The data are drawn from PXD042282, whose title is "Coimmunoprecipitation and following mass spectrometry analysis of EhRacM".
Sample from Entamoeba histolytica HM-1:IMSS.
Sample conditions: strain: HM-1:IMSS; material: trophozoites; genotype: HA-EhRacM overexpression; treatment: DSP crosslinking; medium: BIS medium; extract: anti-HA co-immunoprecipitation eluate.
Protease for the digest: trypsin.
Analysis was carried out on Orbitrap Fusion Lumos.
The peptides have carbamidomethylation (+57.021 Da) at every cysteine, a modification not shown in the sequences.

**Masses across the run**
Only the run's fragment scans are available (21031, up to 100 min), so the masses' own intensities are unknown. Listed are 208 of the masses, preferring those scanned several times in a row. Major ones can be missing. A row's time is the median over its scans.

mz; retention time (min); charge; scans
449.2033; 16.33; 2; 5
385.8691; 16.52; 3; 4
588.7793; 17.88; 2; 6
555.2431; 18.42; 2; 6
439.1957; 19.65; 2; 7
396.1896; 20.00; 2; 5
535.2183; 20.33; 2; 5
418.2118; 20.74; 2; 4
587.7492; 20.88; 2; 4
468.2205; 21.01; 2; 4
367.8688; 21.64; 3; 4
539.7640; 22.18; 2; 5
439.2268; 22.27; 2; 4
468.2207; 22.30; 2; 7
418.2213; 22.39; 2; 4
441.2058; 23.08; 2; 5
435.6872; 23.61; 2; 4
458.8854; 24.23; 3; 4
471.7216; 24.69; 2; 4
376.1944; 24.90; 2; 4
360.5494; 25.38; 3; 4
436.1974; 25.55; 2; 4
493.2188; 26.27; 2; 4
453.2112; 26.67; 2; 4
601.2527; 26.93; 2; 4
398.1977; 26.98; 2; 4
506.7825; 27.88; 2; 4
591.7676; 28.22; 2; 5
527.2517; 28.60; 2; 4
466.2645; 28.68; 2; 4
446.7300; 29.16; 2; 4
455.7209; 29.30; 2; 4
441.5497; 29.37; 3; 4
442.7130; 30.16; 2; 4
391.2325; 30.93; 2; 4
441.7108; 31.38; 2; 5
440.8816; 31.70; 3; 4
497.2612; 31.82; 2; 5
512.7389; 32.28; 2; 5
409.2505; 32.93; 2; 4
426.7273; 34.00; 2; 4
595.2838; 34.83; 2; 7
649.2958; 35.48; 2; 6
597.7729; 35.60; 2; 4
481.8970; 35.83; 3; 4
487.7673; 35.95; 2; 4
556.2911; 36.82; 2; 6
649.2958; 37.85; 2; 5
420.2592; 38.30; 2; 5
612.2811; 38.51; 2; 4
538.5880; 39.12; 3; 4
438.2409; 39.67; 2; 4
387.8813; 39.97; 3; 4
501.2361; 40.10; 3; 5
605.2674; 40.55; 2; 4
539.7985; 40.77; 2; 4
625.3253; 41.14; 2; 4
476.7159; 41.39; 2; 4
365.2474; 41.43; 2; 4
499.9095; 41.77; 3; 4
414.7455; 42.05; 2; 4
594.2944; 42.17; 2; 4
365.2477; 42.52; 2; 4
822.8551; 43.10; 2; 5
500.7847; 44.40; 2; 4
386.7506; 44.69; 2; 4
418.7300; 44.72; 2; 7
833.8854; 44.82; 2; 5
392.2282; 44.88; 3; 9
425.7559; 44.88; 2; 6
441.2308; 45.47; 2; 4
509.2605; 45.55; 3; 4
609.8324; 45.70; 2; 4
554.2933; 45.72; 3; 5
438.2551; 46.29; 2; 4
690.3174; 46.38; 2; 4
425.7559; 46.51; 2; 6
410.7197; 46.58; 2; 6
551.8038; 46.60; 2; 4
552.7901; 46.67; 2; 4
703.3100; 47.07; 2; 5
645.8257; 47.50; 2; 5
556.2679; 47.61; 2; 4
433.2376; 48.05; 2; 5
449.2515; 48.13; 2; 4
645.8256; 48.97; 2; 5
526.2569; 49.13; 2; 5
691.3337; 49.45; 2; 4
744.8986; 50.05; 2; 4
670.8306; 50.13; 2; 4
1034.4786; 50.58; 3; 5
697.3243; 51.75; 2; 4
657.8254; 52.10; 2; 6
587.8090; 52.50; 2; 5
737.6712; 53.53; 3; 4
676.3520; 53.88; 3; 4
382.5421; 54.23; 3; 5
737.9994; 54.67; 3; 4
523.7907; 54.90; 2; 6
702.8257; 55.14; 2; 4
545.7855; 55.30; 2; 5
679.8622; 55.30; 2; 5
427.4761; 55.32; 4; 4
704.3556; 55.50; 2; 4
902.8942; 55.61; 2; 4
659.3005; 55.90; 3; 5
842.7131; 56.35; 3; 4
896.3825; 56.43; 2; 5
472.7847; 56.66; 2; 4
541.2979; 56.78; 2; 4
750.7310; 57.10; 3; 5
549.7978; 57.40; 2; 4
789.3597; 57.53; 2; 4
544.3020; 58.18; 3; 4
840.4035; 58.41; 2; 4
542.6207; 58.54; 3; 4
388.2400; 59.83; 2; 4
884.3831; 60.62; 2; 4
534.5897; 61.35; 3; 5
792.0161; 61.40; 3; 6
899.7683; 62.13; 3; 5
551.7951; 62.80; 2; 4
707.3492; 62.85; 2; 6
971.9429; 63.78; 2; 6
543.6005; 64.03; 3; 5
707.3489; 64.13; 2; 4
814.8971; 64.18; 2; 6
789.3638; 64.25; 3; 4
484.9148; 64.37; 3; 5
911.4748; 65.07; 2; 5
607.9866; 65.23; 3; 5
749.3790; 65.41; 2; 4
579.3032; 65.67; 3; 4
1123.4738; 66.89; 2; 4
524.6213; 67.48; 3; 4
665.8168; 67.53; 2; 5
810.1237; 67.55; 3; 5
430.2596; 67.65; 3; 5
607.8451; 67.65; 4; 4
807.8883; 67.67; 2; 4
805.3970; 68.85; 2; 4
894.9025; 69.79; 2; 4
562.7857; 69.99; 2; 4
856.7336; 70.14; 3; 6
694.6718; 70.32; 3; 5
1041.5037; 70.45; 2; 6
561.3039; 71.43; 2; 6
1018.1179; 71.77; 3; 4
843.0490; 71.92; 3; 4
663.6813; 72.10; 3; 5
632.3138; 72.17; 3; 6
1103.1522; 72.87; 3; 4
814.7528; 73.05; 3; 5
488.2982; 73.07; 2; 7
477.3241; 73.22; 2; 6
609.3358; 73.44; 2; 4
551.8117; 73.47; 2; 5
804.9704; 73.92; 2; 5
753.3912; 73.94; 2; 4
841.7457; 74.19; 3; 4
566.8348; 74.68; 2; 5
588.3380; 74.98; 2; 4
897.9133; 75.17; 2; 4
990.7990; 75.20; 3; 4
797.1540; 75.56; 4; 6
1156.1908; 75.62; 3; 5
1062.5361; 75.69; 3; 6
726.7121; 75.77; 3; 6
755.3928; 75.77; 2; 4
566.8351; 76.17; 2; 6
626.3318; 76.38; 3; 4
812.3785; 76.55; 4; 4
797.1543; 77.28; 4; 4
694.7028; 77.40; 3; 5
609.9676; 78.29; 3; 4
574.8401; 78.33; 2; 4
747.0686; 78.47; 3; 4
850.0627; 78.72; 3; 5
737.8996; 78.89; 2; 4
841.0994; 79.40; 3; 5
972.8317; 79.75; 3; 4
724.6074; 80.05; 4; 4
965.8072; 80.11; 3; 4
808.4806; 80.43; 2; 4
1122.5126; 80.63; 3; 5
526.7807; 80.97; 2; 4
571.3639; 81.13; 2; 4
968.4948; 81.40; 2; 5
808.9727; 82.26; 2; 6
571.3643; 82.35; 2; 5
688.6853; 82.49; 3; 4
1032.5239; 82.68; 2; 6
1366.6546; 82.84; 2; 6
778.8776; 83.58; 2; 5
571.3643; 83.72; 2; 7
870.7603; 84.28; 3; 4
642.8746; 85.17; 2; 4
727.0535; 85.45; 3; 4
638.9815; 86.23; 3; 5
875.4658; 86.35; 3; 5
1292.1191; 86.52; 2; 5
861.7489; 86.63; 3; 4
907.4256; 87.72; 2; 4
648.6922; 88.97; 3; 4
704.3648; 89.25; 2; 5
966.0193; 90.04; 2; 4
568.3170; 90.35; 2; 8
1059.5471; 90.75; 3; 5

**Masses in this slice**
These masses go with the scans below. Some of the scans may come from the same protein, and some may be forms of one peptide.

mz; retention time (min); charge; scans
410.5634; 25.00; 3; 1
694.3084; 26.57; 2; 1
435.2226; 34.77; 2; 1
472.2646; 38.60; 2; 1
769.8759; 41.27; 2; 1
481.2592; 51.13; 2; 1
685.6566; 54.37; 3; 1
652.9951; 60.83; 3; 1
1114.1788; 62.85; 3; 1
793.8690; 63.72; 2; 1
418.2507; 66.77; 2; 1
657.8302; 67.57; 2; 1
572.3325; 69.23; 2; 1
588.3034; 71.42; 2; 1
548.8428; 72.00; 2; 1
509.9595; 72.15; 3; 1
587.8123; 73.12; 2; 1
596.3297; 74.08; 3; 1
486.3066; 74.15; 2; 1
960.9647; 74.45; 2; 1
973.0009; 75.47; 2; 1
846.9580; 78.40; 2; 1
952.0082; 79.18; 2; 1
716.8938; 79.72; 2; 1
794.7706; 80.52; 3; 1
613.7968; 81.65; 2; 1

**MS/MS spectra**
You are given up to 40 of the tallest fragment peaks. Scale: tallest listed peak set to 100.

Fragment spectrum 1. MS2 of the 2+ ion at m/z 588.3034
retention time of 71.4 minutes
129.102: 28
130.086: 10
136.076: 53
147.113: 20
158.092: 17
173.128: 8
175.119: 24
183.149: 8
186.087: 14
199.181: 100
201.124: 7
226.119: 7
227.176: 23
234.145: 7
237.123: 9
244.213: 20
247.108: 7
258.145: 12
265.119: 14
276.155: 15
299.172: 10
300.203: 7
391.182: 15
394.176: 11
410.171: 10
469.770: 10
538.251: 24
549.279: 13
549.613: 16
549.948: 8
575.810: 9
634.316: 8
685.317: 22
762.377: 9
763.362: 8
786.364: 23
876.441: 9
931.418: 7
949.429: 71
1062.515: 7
Annotated peaks:
  199.181 a2
  949.429 y7
  136.076 immonium Y
  129.102 y1-H2O
  538.251 y4
  227.176 b2
  786.364 y6
  685.317 y5
  147.113 y1
  276.155 y2
  391.182 y3
  265.119 int(YT)
  258.145 y2-H2O
  130.086 y1-NH3
  410.171 int(FFD)
  237.123 int(YT-CO)
  931.418 y7-H2O
  247.108 int(YT-H2O)
  1062.515 y8
What it could be:
#1 LIYTFFDEK 0.99
From: Rap-GAP domain-containing protein (EHI_172500, C4MA51)

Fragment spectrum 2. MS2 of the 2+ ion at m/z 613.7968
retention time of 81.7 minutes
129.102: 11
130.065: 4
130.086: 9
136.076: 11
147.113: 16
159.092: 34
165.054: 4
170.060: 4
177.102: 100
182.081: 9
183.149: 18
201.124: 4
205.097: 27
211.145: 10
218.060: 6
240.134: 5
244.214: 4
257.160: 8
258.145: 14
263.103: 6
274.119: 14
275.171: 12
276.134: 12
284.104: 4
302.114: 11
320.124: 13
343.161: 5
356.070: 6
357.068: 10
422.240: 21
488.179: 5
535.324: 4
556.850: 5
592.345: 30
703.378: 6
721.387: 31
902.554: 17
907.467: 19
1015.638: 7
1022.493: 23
Annotated peaks:
  177.102 a2
  159.092 immonium W
  721.387 y6
  592.345 y5
  205.097 b2
  1022.493 y8
  422.240 y3
  907.467 y7
  147.113 y1
  258.145 y2-NH3
  320.124 b3
  275.171 y2
  276.134 int(FQ)
  302.114 b3-H2O
  129.102 y1-H2O
  130.086 y1-NH3
  257.160 y2-H2O
  263.103 int(FD)
  703.378 y6-H2O
  488.179 int(DWEG)
  535.324 y4
What it could be:
#1 GFDWEGLFQK 0.99
From: PH-protein kinase domain containing protein (EHI_188930, C4M2W0)

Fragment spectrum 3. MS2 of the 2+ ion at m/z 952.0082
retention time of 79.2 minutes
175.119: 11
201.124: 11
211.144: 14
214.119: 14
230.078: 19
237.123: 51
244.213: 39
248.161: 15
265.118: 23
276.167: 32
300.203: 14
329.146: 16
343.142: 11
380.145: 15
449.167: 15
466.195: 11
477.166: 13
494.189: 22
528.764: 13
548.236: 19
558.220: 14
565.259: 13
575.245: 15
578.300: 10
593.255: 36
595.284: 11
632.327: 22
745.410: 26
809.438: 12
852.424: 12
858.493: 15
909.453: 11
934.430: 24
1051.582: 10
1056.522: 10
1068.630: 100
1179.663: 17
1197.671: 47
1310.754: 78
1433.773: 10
Annotated peaks:
  1068.630 y9
  1310.754 y11
  237.123 a2
  1197.671 y10
  593.255 b5
  745.410 y6
  265.118 b2
  494.189 b4
  632.327 y5
  230.078 int(DN)
  1179.663 y10-H2O
  329.146 int(DNV)
  858.493 y7
  575.245 b5-H2O
  380.145 b3
  211.144 int(PI)
  214.119 int(NV)
  477.166 b4-NH3
  565.259 a5
  466.195 a4
What it could be:
#1 TYDNVIEPIILNEELK 0.99
From: Rap-GAP domain-containing protein (EHI_172500, C4MA51)

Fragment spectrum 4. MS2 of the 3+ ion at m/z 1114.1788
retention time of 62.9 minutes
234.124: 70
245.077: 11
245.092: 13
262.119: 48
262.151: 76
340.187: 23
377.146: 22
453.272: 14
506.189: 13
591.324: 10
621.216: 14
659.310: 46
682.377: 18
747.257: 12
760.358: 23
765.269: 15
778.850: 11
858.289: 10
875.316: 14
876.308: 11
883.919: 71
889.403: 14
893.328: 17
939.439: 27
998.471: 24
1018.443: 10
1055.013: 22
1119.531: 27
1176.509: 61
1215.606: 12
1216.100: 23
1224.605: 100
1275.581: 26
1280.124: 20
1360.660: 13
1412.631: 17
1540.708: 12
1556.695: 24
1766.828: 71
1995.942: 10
Annotated peaks:
  1224.605 y23²⁺
  262.151 y2
  883.919 y17²⁺
  1766.828 y17
  234.124 a2
  1176.509 y11
  262.119 b2
  659.310 y6
  939.439 y18-NH3²⁺
  1119.531 y21²⁺
  1275.581 y12
  1556.695 y15
  998.471 y19²⁺
  340.187 int(PIE)
  760.358 y7
  1216.100 y23-NH3²⁺
  1055.013 y20²⁺
  377.146 b3
  1280.124 y24-NH3²⁺
  682.377 int(PIELTQ)
  893.328 b8
  1412.631 y13
  765.269 b7
  889.403 y8
  621.216 b5
  453.272 int(PIEL)
  875.316 b8-H2O
  506.189 b4
  245.092 b2-NH3
  1360.660 y26²⁺
  1215.606 y23-H2O²⁺
  747.257 b7-H2O
  778.850 y15²⁺
  245.077 int(DE)
  876.308 b8-NH3
  1018.443 y9
  591.324 int(PLGSHV)
  1995.942 y19
What it could be:
#1 NFDEDGSQPIELTQPLGSHVGTEETPANDSR 0.99
From: Uncharacterized protein (EHI_161930, C4M6N6)

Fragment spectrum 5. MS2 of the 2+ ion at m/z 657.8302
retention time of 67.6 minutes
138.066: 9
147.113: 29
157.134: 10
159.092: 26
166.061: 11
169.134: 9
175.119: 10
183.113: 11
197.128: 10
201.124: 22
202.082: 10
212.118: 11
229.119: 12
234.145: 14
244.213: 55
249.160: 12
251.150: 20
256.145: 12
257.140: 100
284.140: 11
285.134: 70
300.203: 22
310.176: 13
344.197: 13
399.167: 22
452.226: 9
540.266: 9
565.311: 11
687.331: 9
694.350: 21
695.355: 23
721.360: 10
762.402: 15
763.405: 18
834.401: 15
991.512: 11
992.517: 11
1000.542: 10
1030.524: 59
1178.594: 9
Annotated peaks:
  257.140 a2
  285.134 b2
  1030.524 y8
  147.113 y1
  834.401 y6
  310.176 y2
  344.197 int(FPV)
  721.360 int(PVFFTE)
  687.331 y5
  540.266 y4
What it could be:
#1 HFPVFFTEYK 0.99
From: Ran-binding protein, putative (EHI_009630, C4LZ37)
Likely also present: IHSNLEPWDLSNVDISK, 3+, precursor 656.33. Ions: y2 234.145, b2 251.150, b4 452.226, b5 565.311, b6 694.350, y7 762.402

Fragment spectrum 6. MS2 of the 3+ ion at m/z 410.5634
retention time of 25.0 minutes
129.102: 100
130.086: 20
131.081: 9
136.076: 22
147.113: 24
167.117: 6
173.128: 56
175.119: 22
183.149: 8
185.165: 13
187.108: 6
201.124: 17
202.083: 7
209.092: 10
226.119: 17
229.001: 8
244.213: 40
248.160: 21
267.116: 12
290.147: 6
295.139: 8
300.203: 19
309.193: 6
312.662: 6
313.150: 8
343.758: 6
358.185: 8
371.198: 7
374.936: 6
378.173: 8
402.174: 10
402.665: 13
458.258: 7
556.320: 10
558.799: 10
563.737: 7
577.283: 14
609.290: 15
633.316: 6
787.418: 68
Annotated peaks:
  129.102 y1-H2O
  787.418 y7
  173.128 a2
  147.113 y1
  248.160 y2
  130.086 y1-NH3
  201.124 b2
  577.283 y5
  558.799 y10²⁺
  458.258 y8²⁺
What it could be:
#1 LSNKPIEAETK 0.99
From: Rap-GAP domain-containing protein (EHI_172500, C4MA51)

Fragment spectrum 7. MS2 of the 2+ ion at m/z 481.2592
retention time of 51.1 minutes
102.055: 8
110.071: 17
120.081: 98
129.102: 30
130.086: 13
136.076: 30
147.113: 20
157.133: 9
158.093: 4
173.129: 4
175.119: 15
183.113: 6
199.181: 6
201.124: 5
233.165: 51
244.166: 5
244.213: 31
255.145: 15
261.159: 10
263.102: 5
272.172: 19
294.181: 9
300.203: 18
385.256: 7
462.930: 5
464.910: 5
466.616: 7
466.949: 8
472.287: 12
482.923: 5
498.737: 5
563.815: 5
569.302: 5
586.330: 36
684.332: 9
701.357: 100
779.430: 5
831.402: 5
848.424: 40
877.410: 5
Annotated peaks:
  701.357 y6
  120.081 immonium F
  233.165 a2
  848.424 y7
  586.330 y5
  272.172 y2
  175.119 y1
  255.145 y2-NH3
  472.287 y4
  261.159 b2
  684.332 y6-NH3
  385.256 y3
  183.113 int(SI-H2O)
  263.102 int(FD)
  201.124 int(SI)
  569.302 y5-NH3
  831.402 y7-NH3
  173.129 int(SI-CO)
  158.093 y1-NH3
What it could be:
#1 LFDNSIPR 0.99
From: Ran-binding protein, putative (EHI_009630, C4LZ37)

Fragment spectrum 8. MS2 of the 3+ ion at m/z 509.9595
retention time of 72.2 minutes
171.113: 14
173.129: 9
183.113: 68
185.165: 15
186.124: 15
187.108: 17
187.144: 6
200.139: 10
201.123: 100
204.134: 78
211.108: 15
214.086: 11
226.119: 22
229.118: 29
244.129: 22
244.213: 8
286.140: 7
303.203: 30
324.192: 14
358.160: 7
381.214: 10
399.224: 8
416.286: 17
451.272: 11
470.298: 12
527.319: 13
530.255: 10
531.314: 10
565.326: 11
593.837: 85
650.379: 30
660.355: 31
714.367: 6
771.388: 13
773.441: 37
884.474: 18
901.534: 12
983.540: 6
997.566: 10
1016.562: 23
Annotated peaks:
  201.123 a2
  593.837 y11²⁺
  204.134 y2
  773.441 y7
  660.355 y6
  303.203 y3
  650.379 y12²⁺
  229.118 b2
  1016.562 y9
  244.129 int(DK)
  187.108 y2-NH3
  416.286 y4
  186.124 y2-H2O
  211.108 b2-H2O
  171.113 int(LG)
  324.192 b3-H2O
  901.534 y8
  470.298 int(IDKI)
  565.326 y10²⁺
  451.272 y8²⁺
  531.314 y5
  997.566 b9
  381.214 b4-H2O
  399.224 b4
  358.160 int(IED)
  286.140 int(GID)
What it could be:
#1 EVLGIDKIEDIVGK 0.99
From: Ran-binding protein, putative (EHI_009630, C4LZ37)

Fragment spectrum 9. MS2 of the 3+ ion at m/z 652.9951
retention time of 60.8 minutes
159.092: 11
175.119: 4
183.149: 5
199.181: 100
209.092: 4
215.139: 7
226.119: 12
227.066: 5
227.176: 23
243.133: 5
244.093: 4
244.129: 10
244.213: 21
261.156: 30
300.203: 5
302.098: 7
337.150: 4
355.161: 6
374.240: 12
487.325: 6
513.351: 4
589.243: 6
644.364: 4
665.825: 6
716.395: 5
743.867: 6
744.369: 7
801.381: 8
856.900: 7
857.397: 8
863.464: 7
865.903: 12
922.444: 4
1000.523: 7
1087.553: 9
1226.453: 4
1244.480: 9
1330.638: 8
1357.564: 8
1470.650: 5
Annotated peaks:
  199.181 a2
  261.156 y2
  227.176 b2
  374.240 y3
  865.903 y15²⁺
  244.129 y2-NH3
  1087.553 y9
  857.397 y15-NH3²⁺
  801.381 y14²⁺
  1330.638 y11
  744.369 y13²⁺ isotope
  863.464 y7
  215.139 int(IE-CO)
  302.098 int(EDG)
  1000.523 y8
  856.900 y15-H2O²⁺
  487.325 y4
  743.867 y13²⁺
  665.825 y11²⁺
  1470.650 b13
  716.395 y6
  243.133 int(IE)
  922.444 y16²⁺
  244.093 int(NE)
What it could be:
#1 LIEDGVNESHFNDILNK 0.99
From: Ran-binding protein, putative (EHI_009630, C4LZ37)

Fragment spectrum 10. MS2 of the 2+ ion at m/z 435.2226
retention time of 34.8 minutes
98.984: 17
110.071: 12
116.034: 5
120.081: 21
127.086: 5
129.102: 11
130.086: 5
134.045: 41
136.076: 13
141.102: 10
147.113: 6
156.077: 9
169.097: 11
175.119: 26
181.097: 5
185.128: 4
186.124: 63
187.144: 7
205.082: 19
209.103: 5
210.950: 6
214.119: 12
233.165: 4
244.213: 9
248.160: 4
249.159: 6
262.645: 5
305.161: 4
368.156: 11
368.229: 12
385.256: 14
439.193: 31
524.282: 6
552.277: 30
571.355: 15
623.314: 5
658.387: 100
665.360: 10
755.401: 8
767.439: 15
Annotated peaks:
  134.045 y1
  439.193 b4
  552.277 b5
  205.082 y2
  110.071 immonium H
  368.156 b3
  665.360 b6
  524.282 a5
  116.034 y1-H2O
What it could be:
#1 TEHAILAD 0.99
From: Uncharacterized protein (EHI_161930, C4M6N6)

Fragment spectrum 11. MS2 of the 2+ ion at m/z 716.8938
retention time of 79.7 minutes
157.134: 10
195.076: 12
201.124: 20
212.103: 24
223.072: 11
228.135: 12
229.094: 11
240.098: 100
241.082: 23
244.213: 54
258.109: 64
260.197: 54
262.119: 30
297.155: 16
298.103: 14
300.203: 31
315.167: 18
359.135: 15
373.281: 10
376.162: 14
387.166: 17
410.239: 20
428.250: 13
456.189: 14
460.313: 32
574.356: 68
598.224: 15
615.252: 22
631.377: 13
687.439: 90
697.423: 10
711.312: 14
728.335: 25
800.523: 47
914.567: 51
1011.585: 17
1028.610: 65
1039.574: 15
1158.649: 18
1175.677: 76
Annotated peaks:
  240.098 b2-H2O
  687.439 y6
  1175.677 y10
  574.356 y5
  1028.610 y9
  258.109 b2
  260.197 y2
  914.567 y8
  800.523 y7
  460.313 y4
  262.119 int(FN)
  728.335 b6-H2O
  241.082 b2-NH3
  615.252 b5-H2O
  201.124 int(SI)
  315.167 int(LNS)
  1158.649 y10-NH3
  1011.585 y9-NH3
  387.166 b3-H2O
  297.155 int(LNS-H2O)
  376.162 int(FNN)
  428.250 int(LLNS)
  228.135 int(NL)
  229.094 int(NN)
  373.281 y3
What it could be:
#1 EQFNNLLNSIIK 0.99
From: Rap-GAP domain-containing protein (EHI_172500, C4MA51)

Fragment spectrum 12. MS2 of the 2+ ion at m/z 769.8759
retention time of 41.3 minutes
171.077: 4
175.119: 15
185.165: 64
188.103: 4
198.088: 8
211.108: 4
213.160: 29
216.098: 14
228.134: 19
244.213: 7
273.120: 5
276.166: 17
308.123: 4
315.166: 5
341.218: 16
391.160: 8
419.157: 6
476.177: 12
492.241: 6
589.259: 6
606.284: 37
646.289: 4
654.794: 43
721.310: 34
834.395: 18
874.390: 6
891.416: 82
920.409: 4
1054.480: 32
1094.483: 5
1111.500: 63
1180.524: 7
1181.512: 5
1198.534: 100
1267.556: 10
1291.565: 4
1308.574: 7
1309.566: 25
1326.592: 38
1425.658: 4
Annotated peaks:
  1198.534 y11
  891.416 y8
  185.165 a2
  1111.500 y10
  654.794 y12-H2O²⁺
  1326.592 y12
  606.284 y5
  721.310 y6
  1054.480 y9
  213.160 b2
  1309.566 y12-NH3
  228.134 int(VQ)
  834.395 y7
  276.166 y2
  341.218 b3
  175.119 y1
  216.098 int(QS)
  198.088 int(QS-H2O)
  1308.574 y12-H2O
  1180.524 y11-H2O
  874.390 y8-NH3
  492.241 y4
  589.259 y5-NH3
  273.120 int(QSG)
  1181.512 y11-NH3
  1094.483 y10-NH3
  315.166 int(VQS)
  308.123 int(SGY)
  188.103 int(QS-CO)
  1425.658 y13
What it could be:
#1 IVQSGYGLDNSETR 0.99
From: Ran-binding protein, putative (EHI_009630, C4LZ37)

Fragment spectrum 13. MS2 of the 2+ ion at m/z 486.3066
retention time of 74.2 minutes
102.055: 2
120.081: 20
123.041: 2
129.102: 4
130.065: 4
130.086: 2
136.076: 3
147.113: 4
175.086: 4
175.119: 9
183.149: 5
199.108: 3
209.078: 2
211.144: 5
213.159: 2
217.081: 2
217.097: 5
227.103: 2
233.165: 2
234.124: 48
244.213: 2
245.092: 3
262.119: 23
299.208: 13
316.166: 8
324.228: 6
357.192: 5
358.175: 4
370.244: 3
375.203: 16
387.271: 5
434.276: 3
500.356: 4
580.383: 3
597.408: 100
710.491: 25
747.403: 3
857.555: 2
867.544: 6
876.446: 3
Annotated peaks:
  597.408 y5
  234.124 a2
  710.491 y6
  262.119 b2
  120.081 immonium F
  375.203 b3
  299.208 y5²⁺
  175.119 y1
  324.228 int(LPI)
  211.144 int(LP)
  183.149 int(LP-CO)
  357.192 b3-H2O
  387.271 y3
  500.356 y4
  358.175 b3-NH3
  370.244 y3-NH3
  580.383 y5-NH3
  245.092 b2-NH3
  857.555 y7
  213.159 int(LV)
What it could be:
#1 NFLPILVR 0.99
From: Rap-GAP domain-containing protein (EHI_172500, C4MA51)

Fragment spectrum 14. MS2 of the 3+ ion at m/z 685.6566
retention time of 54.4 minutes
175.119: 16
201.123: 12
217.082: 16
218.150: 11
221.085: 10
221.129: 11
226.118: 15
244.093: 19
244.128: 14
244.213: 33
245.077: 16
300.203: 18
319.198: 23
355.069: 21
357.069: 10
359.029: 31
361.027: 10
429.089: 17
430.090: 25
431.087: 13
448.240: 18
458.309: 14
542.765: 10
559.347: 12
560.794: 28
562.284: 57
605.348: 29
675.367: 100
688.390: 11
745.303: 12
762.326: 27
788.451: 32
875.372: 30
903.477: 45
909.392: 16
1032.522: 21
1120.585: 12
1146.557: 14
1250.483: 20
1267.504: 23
Annotated peaks:
  675.367 y6
  562.284 y5
  903.477 y8
  788.451 y7
  762.326 b7
  319.198 y3
  1267.504 b11
  1032.522 y9
  1250.483 b11-NH3
  244.093 int(NE)
  448.240 y4
  909.392 b8
  245.077 int(ED)
  217.082 int(TD)
  226.118 b2-H2O
  244.128 b2
  1146.557 y10
  201.123 y2-NH3
  745.303 b7-NH3
  218.150 y2
What it could be:
#1 DKTDTSNFNEDIINETAK 0.99
From: PH-protein kinase domain containing protein (EHI_188930, C4M2W0)

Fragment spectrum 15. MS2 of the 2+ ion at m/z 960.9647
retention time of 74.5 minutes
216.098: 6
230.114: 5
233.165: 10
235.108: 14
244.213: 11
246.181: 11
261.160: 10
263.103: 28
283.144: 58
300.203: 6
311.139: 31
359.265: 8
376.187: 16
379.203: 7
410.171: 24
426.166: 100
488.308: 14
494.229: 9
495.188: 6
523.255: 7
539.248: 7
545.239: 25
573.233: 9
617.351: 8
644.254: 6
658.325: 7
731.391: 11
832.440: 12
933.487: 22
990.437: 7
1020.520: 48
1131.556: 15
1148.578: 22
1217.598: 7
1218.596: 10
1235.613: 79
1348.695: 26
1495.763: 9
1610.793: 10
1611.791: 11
Annotated peaks:
  426.166 b3
  1235.613 y11
  283.144 a2
  1020.520 y9
  311.139 b2
  263.103 int(FD)
  1348.695 y12
  545.239 a4
  410.171 int(FDF)
  933.487 y8
  1148.578 y10
  376.187 int(DFL)
  1131.556 y10-NH3
  235.108 int(FD-CO)
  488.308 y4
  832.440 y7
  246.181 y2
  1611.791 y14 isotope
  731.391 y6
  261.160 int(FL)
  1610.793 y14
  233.165 int(FL-CO)
  1218.596 y11-H2O isotope
  1495.763 y13
  573.233 b4
  359.265 y3
  617.351 y5
  523.255 int(FDFL)
  1217.598 y11-H2O
  216.098 int(SQ)
What it could be:
#1 YFDFLSQSTTNEELVK 0.99
From: Ran-binding protein, putative (EHI_009630, C4LZ37)

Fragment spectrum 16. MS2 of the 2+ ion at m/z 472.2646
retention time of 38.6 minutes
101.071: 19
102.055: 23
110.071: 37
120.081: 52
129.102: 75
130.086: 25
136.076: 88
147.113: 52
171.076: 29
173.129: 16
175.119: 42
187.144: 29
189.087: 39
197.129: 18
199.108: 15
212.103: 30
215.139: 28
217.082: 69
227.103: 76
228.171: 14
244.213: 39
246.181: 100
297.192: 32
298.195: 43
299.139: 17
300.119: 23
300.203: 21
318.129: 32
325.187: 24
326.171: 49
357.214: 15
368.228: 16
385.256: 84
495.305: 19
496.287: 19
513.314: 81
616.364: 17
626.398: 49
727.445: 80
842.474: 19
Annotated peaks:
  385.256 y3
  513.314 y4
  727.445 y6
  217.082 b2
  626.398 y5
  175.119 y1
  189.087 a2
  318.129 b3
  300.119 b3-H2O
  101.071 immonium Q
  495.305 y4-H2O
  496.287 y4-NH3
  842.474 y7
  368.228 y3-NH3
What it could be:
#1 TDTIQPLR 0.99
From: Ran-binding protein, putative (EHI_009630, C4LZ37)

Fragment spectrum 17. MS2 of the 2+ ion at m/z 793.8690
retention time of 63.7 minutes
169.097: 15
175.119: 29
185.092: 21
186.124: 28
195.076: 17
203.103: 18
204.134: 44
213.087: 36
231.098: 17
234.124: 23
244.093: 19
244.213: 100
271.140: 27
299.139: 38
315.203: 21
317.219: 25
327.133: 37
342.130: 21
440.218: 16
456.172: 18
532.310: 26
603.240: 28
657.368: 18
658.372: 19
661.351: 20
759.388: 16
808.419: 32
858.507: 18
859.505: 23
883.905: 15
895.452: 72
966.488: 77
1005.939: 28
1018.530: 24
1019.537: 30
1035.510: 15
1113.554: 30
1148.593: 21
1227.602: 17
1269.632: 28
Annotated peaks:
  966.488 y9
  895.452 y8
  204.134 y2
  213.087 b2-H2O
  808.419 y7
  1113.554 y10
  186.124 y2-H2O
  603.240 b5-H2O
  532.310 y5
  317.219 y3
  342.130 b3-H2O
  661.351 y6
  244.093 int(EN)
  203.103 a2
  456.172 b4-H2O
  1227.602 y11
  231.098 b2
What it could be:
#1 ETENFASFESQIGK 0.99
From: Ran-binding protein, putative (EHI_009630, C4LZ37)
Likely also present: YYLLQESVNYPAK, 2+, precursor 794.41. Ions: y3 315.203, b2 327.133, b3 440.218, y9 1035.510, y10 1148.593

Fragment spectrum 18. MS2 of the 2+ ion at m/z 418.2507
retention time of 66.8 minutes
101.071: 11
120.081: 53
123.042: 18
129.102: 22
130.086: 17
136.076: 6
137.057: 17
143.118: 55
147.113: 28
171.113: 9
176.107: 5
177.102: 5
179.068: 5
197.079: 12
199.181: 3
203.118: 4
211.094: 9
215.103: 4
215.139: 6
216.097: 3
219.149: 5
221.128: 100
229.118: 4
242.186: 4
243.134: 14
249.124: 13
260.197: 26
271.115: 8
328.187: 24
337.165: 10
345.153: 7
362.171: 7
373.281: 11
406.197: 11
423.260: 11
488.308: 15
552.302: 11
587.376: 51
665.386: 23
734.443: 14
Annotated peaks:
  221.128 a2
  120.081 immonium F
  587.376 y5
  147.113 y1
  260.197 y2
  328.187 int(VDL)
  129.102 y1-H2O
  130.086 y1-NH3
  488.308 y4
  734.443 y6
  249.124 b2
  373.281 y3
  362.171 int(FVD)
  229.118 int(DL)
  242.186 y2-H2O
  215.103 int(VD)
What it could be:
#1 TFVDLLK 0.99
From: Ran-binding protein, putative (EHI_009630, C4LZ37)

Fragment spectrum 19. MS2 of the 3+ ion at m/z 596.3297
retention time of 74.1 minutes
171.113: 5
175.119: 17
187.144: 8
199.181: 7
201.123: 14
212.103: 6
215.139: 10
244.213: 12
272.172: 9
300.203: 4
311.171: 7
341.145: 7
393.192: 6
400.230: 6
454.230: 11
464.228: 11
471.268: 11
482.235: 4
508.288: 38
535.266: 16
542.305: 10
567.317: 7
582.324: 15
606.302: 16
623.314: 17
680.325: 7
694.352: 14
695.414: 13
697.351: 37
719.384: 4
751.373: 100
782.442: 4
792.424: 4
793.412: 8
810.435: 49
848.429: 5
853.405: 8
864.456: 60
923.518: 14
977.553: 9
Annotated peaks:
  751.373 y7
  864.456 y8
  810.435 b7
  508.288 y4
  697.351 b6
  175.119 y1
  623.314 y5
  923.518 b8
  694.352 y6
  201.123 a2
  454.230 int(PENI)
  793.412 b7-NH3
  341.145 int(PEN)
  680.325 b6-NH3
  567.317 int(PENIL)
  171.113 int(IG)
  792.424 b7-H2O
  782.442 a7
What it could be:
#1 DIKPENILIGADGYLR 0.99
From: PH-protein kinase domain containing protein (EHI_188930, C4M2W0)

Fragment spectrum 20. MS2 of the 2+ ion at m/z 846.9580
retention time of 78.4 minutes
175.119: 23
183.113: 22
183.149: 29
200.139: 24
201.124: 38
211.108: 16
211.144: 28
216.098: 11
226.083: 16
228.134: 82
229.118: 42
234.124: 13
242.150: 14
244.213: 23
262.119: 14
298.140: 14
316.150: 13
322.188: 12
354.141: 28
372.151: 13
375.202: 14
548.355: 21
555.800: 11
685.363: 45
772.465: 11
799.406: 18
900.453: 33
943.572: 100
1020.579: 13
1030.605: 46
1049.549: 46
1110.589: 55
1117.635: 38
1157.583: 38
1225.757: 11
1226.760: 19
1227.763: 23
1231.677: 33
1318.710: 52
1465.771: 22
Annotated peaks:
  943.572 y8
  228.134 b2
  1318.710 y12
  1030.605 y9
  1117.635 y10
  1231.677 y11
  200.139 a2
  175.119 y1
  1465.771 y13
  548.355 y4
  211.108 b2-NH3
  262.119 int(NF)
  375.202 b3
  234.124 int(NF-CO)
  322.188 y2
What it could be:
#1 INFSNSSPNAILLFR 0.99
From: Ran-binding protein, putative (EHI_009630, C4LZ37)

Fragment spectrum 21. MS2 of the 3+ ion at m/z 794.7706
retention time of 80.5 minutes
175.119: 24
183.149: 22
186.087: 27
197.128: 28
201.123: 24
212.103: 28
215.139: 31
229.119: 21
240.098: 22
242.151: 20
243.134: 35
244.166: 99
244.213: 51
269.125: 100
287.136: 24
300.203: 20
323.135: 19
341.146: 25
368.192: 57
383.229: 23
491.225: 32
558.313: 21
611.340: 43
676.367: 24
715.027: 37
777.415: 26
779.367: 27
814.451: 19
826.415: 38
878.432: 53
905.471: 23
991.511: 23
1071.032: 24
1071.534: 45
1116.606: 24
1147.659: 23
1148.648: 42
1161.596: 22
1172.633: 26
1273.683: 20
Annotated peaks:
  269.125 b3-H2O
  244.166 y2
  368.192 b4-H2O
  611.340 int(PVSVID)
  186.087 b2
  777.415 y7
  1172.633 y11
  287.136 b3
  676.367 y6
  383.229 int(VPVS)
  905.471 y8
  558.313 y10²⁺
  1273.683 y12
What it could be:
#1 NATVPVSVIDLTGPLQTSM(ox)VVPK 0.90
From: Rap-GAP domain-containing protein (EHI_172500, C4MA51)

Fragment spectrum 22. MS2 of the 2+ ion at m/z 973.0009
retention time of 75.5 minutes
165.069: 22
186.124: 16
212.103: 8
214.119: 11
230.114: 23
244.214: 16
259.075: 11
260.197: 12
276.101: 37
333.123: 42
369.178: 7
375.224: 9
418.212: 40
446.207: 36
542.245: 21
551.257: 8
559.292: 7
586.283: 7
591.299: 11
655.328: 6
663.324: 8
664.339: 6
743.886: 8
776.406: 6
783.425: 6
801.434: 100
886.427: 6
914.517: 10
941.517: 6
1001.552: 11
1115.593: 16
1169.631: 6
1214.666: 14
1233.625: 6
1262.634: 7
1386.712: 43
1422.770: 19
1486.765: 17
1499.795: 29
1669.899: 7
Annotated peaks:
  801.434 y7
  1386.712 y13
  333.123 b3
  418.212 a4
  276.101 b2
  446.207 b4
  1499.795 y14
  542.245 int(PLSED)
  1115.593 y10
  186.124 int(VN-CO)
  1214.666 y11
  260.197 y2
  1001.552 y9
  591.299 y5
  259.075 b2-NH3
  214.119 int(VN)
  914.517 y8
  375.224 y3
  212.103 b2-CH4SO
  1669.899 y16
  559.292 b5
  783.425 y7-H2O
  655.328 int(PLSEDI)
What it could be:
#1 M(ox)QGILGDVNSLPLSEDIK 0.99
From: AATF leucine zipper-containing domain-containing protein (EHI_142050, C4LW50)

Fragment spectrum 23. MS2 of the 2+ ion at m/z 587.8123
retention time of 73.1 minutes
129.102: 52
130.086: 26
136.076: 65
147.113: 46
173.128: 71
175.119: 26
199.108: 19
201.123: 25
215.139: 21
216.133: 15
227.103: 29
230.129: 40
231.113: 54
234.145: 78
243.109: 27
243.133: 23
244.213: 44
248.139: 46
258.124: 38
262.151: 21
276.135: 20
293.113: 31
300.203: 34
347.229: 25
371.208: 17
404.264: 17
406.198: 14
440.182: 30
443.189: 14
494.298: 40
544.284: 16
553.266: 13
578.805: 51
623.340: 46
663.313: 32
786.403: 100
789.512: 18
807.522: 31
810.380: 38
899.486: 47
Annotated peaks:
  786.403 y6
  234.145 y2
  173.128 int(LS-CO)
  136.076 immonium Y
  129.102 y1-H2O
  578.805 precursor-H2O²⁺
  899.486 y7
  147.113 y1
  248.139 a2
  623.340 y5
  494.298 y4
  258.124 b2-H2O
  810.380 b6-H2O
  663.313 b5-H2O
  293.113 int(YE)
  440.182 int(YEF)
  130.086 y1-NH3
  347.229 y3
  201.123 int(LS)
  276.135 b2
  371.208 b3-H2O
  216.133 y2-H2O
  406.198 int(IYE)
  553.266 int(FIYE)
What it could be:
#1 QFIYEFLSK 0.99
From: Ran-binding protein, putative (EHI_009630, C4LZ37)

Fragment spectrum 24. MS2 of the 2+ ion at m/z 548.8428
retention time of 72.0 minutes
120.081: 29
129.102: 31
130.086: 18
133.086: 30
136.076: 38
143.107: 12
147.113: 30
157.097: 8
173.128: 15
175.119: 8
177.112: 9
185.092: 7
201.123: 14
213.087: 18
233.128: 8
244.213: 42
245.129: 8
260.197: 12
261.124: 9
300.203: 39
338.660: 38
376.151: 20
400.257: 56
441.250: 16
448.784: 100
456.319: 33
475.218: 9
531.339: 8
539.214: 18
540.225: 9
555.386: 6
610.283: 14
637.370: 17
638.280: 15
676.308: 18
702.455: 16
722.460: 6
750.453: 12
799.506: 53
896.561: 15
Annotated peaks:
  448.784 y8²⁺
  400.257 y7²⁺
  799.506 y7
  456.319 y4
  129.102 y1-H2O
  147.113 y1
  120.081 immonium F
  130.086 y1-NH3
  637.370 int(PPFVPV)
  441.250 int(PPFV)
  702.455 y6
  173.128 a2
  896.561 y8
  201.123 b2
  260.197 y2
  157.097 int(SP-CO)
  245.129 int(PF)
  185.092 int(SP)
  555.386 y5
What it could be:
#1 LSPPFVPVLK 0.99
From: PH-protein kinase domain containing protein (EHI_188930, C4M2W0)

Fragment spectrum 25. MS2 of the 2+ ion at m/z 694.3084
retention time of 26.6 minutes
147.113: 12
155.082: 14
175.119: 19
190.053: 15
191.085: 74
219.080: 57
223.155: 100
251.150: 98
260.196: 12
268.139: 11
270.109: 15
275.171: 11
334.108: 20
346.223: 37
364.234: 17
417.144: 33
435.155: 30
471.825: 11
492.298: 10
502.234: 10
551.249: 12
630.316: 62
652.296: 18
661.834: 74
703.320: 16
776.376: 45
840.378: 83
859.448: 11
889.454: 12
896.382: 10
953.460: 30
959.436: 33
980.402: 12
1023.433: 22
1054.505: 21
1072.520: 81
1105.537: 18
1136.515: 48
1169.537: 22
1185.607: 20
Annotated peaks:
  840.378 y7
  191.085 a2
  219.080 b2
  776.376 y7-CH4SO
  417.144 b4-H2O
  435.155 b4
  953.460 y8
  1169.537 y10
  1054.505 y9
  334.108 b3
  1105.537 y10-CH4SO
  652.296 y5
  270.109 b3-CH4SO
  155.082 b2-CH4SO
  147.113 y1
  551.249 y4
  275.171 y2
What it could be:
#1 M(ox)ADTISTTM(ox)EQK 0.99
From: Ran-binding protein, putative (EHI_009630, C4LZ37)

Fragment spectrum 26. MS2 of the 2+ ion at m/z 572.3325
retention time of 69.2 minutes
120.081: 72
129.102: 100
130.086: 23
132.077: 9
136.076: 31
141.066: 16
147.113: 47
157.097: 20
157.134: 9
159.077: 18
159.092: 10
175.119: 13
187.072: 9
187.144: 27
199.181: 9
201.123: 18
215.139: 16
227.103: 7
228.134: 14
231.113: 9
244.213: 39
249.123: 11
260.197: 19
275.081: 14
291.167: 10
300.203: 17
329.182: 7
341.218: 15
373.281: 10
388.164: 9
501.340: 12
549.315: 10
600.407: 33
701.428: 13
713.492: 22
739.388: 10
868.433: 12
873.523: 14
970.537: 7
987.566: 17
Annotated peaks:
  129.102 a2
  147.113 y1
  600.407 y5
  130.086 y1-NH3
  713.492 y6
  157.097 b2
  260.197 y2
  987.566 y8
  341.218 int(LVQ)
  275.081 int(NC)
  873.523 y7
  228.134 int(VQ)
  501.340 y4
  373.281 y3
  388.164 int(NCL)
  970.537 y8-NH3
What it could be:
#1 GVNCLVQLIK 0.99
From: Ran-binding protein, putative (EHI_009630, C4LZ37)

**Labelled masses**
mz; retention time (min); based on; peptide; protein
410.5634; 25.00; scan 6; LSNKPIEAETK; Rap-GAP domain-containing protein (C4MA51)
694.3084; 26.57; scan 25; M(ox)ADTISTTM(ox)EQK; Ran-binding protein, putative (C4LZ37)
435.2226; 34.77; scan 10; TEHAILAD; Uncharacterized protein (C4M6N6)
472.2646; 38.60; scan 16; TDTIQPLR; Ran-binding protein, putative (C4LZ37)
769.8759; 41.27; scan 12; IVQSGYGLDNSETR; Ran-binding protein, putative (C4LZ37)
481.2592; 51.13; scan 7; LFDNSIPR; Ran-binding protein, putative (C4LZ37)
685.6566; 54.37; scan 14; DKTDTSNFNEDIINETAK; PH-protein kinase domain containing protein (C4M2W0)
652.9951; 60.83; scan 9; LIEDGVNESHFNDILNK; Ran-binding protein, putative (C4LZ37)
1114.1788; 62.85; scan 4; NFDEDGSQPIELTQPLGSHVGTEETPANDSR; Uncharacterized protein (C4M6N6)
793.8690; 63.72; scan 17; ETENFASFESQIGK; Ran-binding protein, putative (C4LZ37)
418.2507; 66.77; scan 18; TFVDLLK; Ran-binding protein, putative (C4LZ37)
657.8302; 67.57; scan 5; HFPVFFTEYK; Ran-binding protein, putative (C4LZ37)
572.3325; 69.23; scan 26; GVNCLVQLIK; Ran-binding protein, putative (C4LZ37)
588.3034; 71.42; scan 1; LIYTFFDEK; Rap-GAP domain-containing protein (C4MA51)
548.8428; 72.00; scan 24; LSPPFVPVLK; PH-protein kinase domain containing protein (C4M2W0)
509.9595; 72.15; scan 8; EVLGIDKIEDIVGK; Ran-binding protein, putative (C4LZ37)
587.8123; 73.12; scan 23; QFIYEFLSK; Ran-binding protein, putative (C4LZ37)
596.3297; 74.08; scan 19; DIKPENILIGADGYLR; PH-protein kinase domain containing protein (C4M2W0)
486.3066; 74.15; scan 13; NFLPILVR; Rap-GAP domain-containing protein (C4MA51)
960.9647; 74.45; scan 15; YFDFLSQSTTNEELVK; Ran-binding protein, putative (C4LZ37)
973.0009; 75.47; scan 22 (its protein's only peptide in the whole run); M(ox)QGILGDVNSLPLSEDIK; AATF leucine zipper-containing domain-containing protein (C4LW50) (rests on one peptide)
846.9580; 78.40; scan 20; INFSNSSPNAILLFR; Ran-binding protein, putative (C4LZ37)
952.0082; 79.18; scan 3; TYDNVIEPIILNEELK; Rap-GAP domain-containing protein (C4MA51)
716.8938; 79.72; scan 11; EQFNNLLNSIIK; Rap-GAP domain-containing protein (C4MA51)
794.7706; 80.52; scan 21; NATVPVSVIDLTGPLQTSM(ox)VVPK; Rap-GAP domain-containing protein (C4MA51)
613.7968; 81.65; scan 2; GFDWEGLFQK; PH-protein kinase domain containing protein (C4M2W0)

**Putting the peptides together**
- Scans 1, 3, 6, 11, 13 and 21: 6 peptides of Rap-GAP domain-containing protein (EHI_172500, C4MA51). These scans cover residues 24-32, 317-328, 482-497, 988-998 and 1167-1197 of its 1245 residues.
- Scans 2, 14, 19 and 24: 4 peptides of PH-protein kinase domain containing protein (EHI_188930, C4M2W0). These scans cover residues 241-256, 375-384 and 386-413 of its 433 residues.
- Scans 4 and 10: 2 peptides of Uncharacterized protein (EHI_161930, C4M6N6). These scans cover residues 245-283 of its 283 residues.
- Scans 5, 7, 8, 9, 12, 15, 16, 17, 18, 20, 23, 25 and 26: 13 peptides of Ran-binding protein, putative (EHI_009630, C4LZ37). These scans cover residues 57-68, 73-81, 97-103, 289-302, 547-568, 624-639, 772-786, 806-813, 932-945, 972-991 and 1013-1029 of its 1042 residues.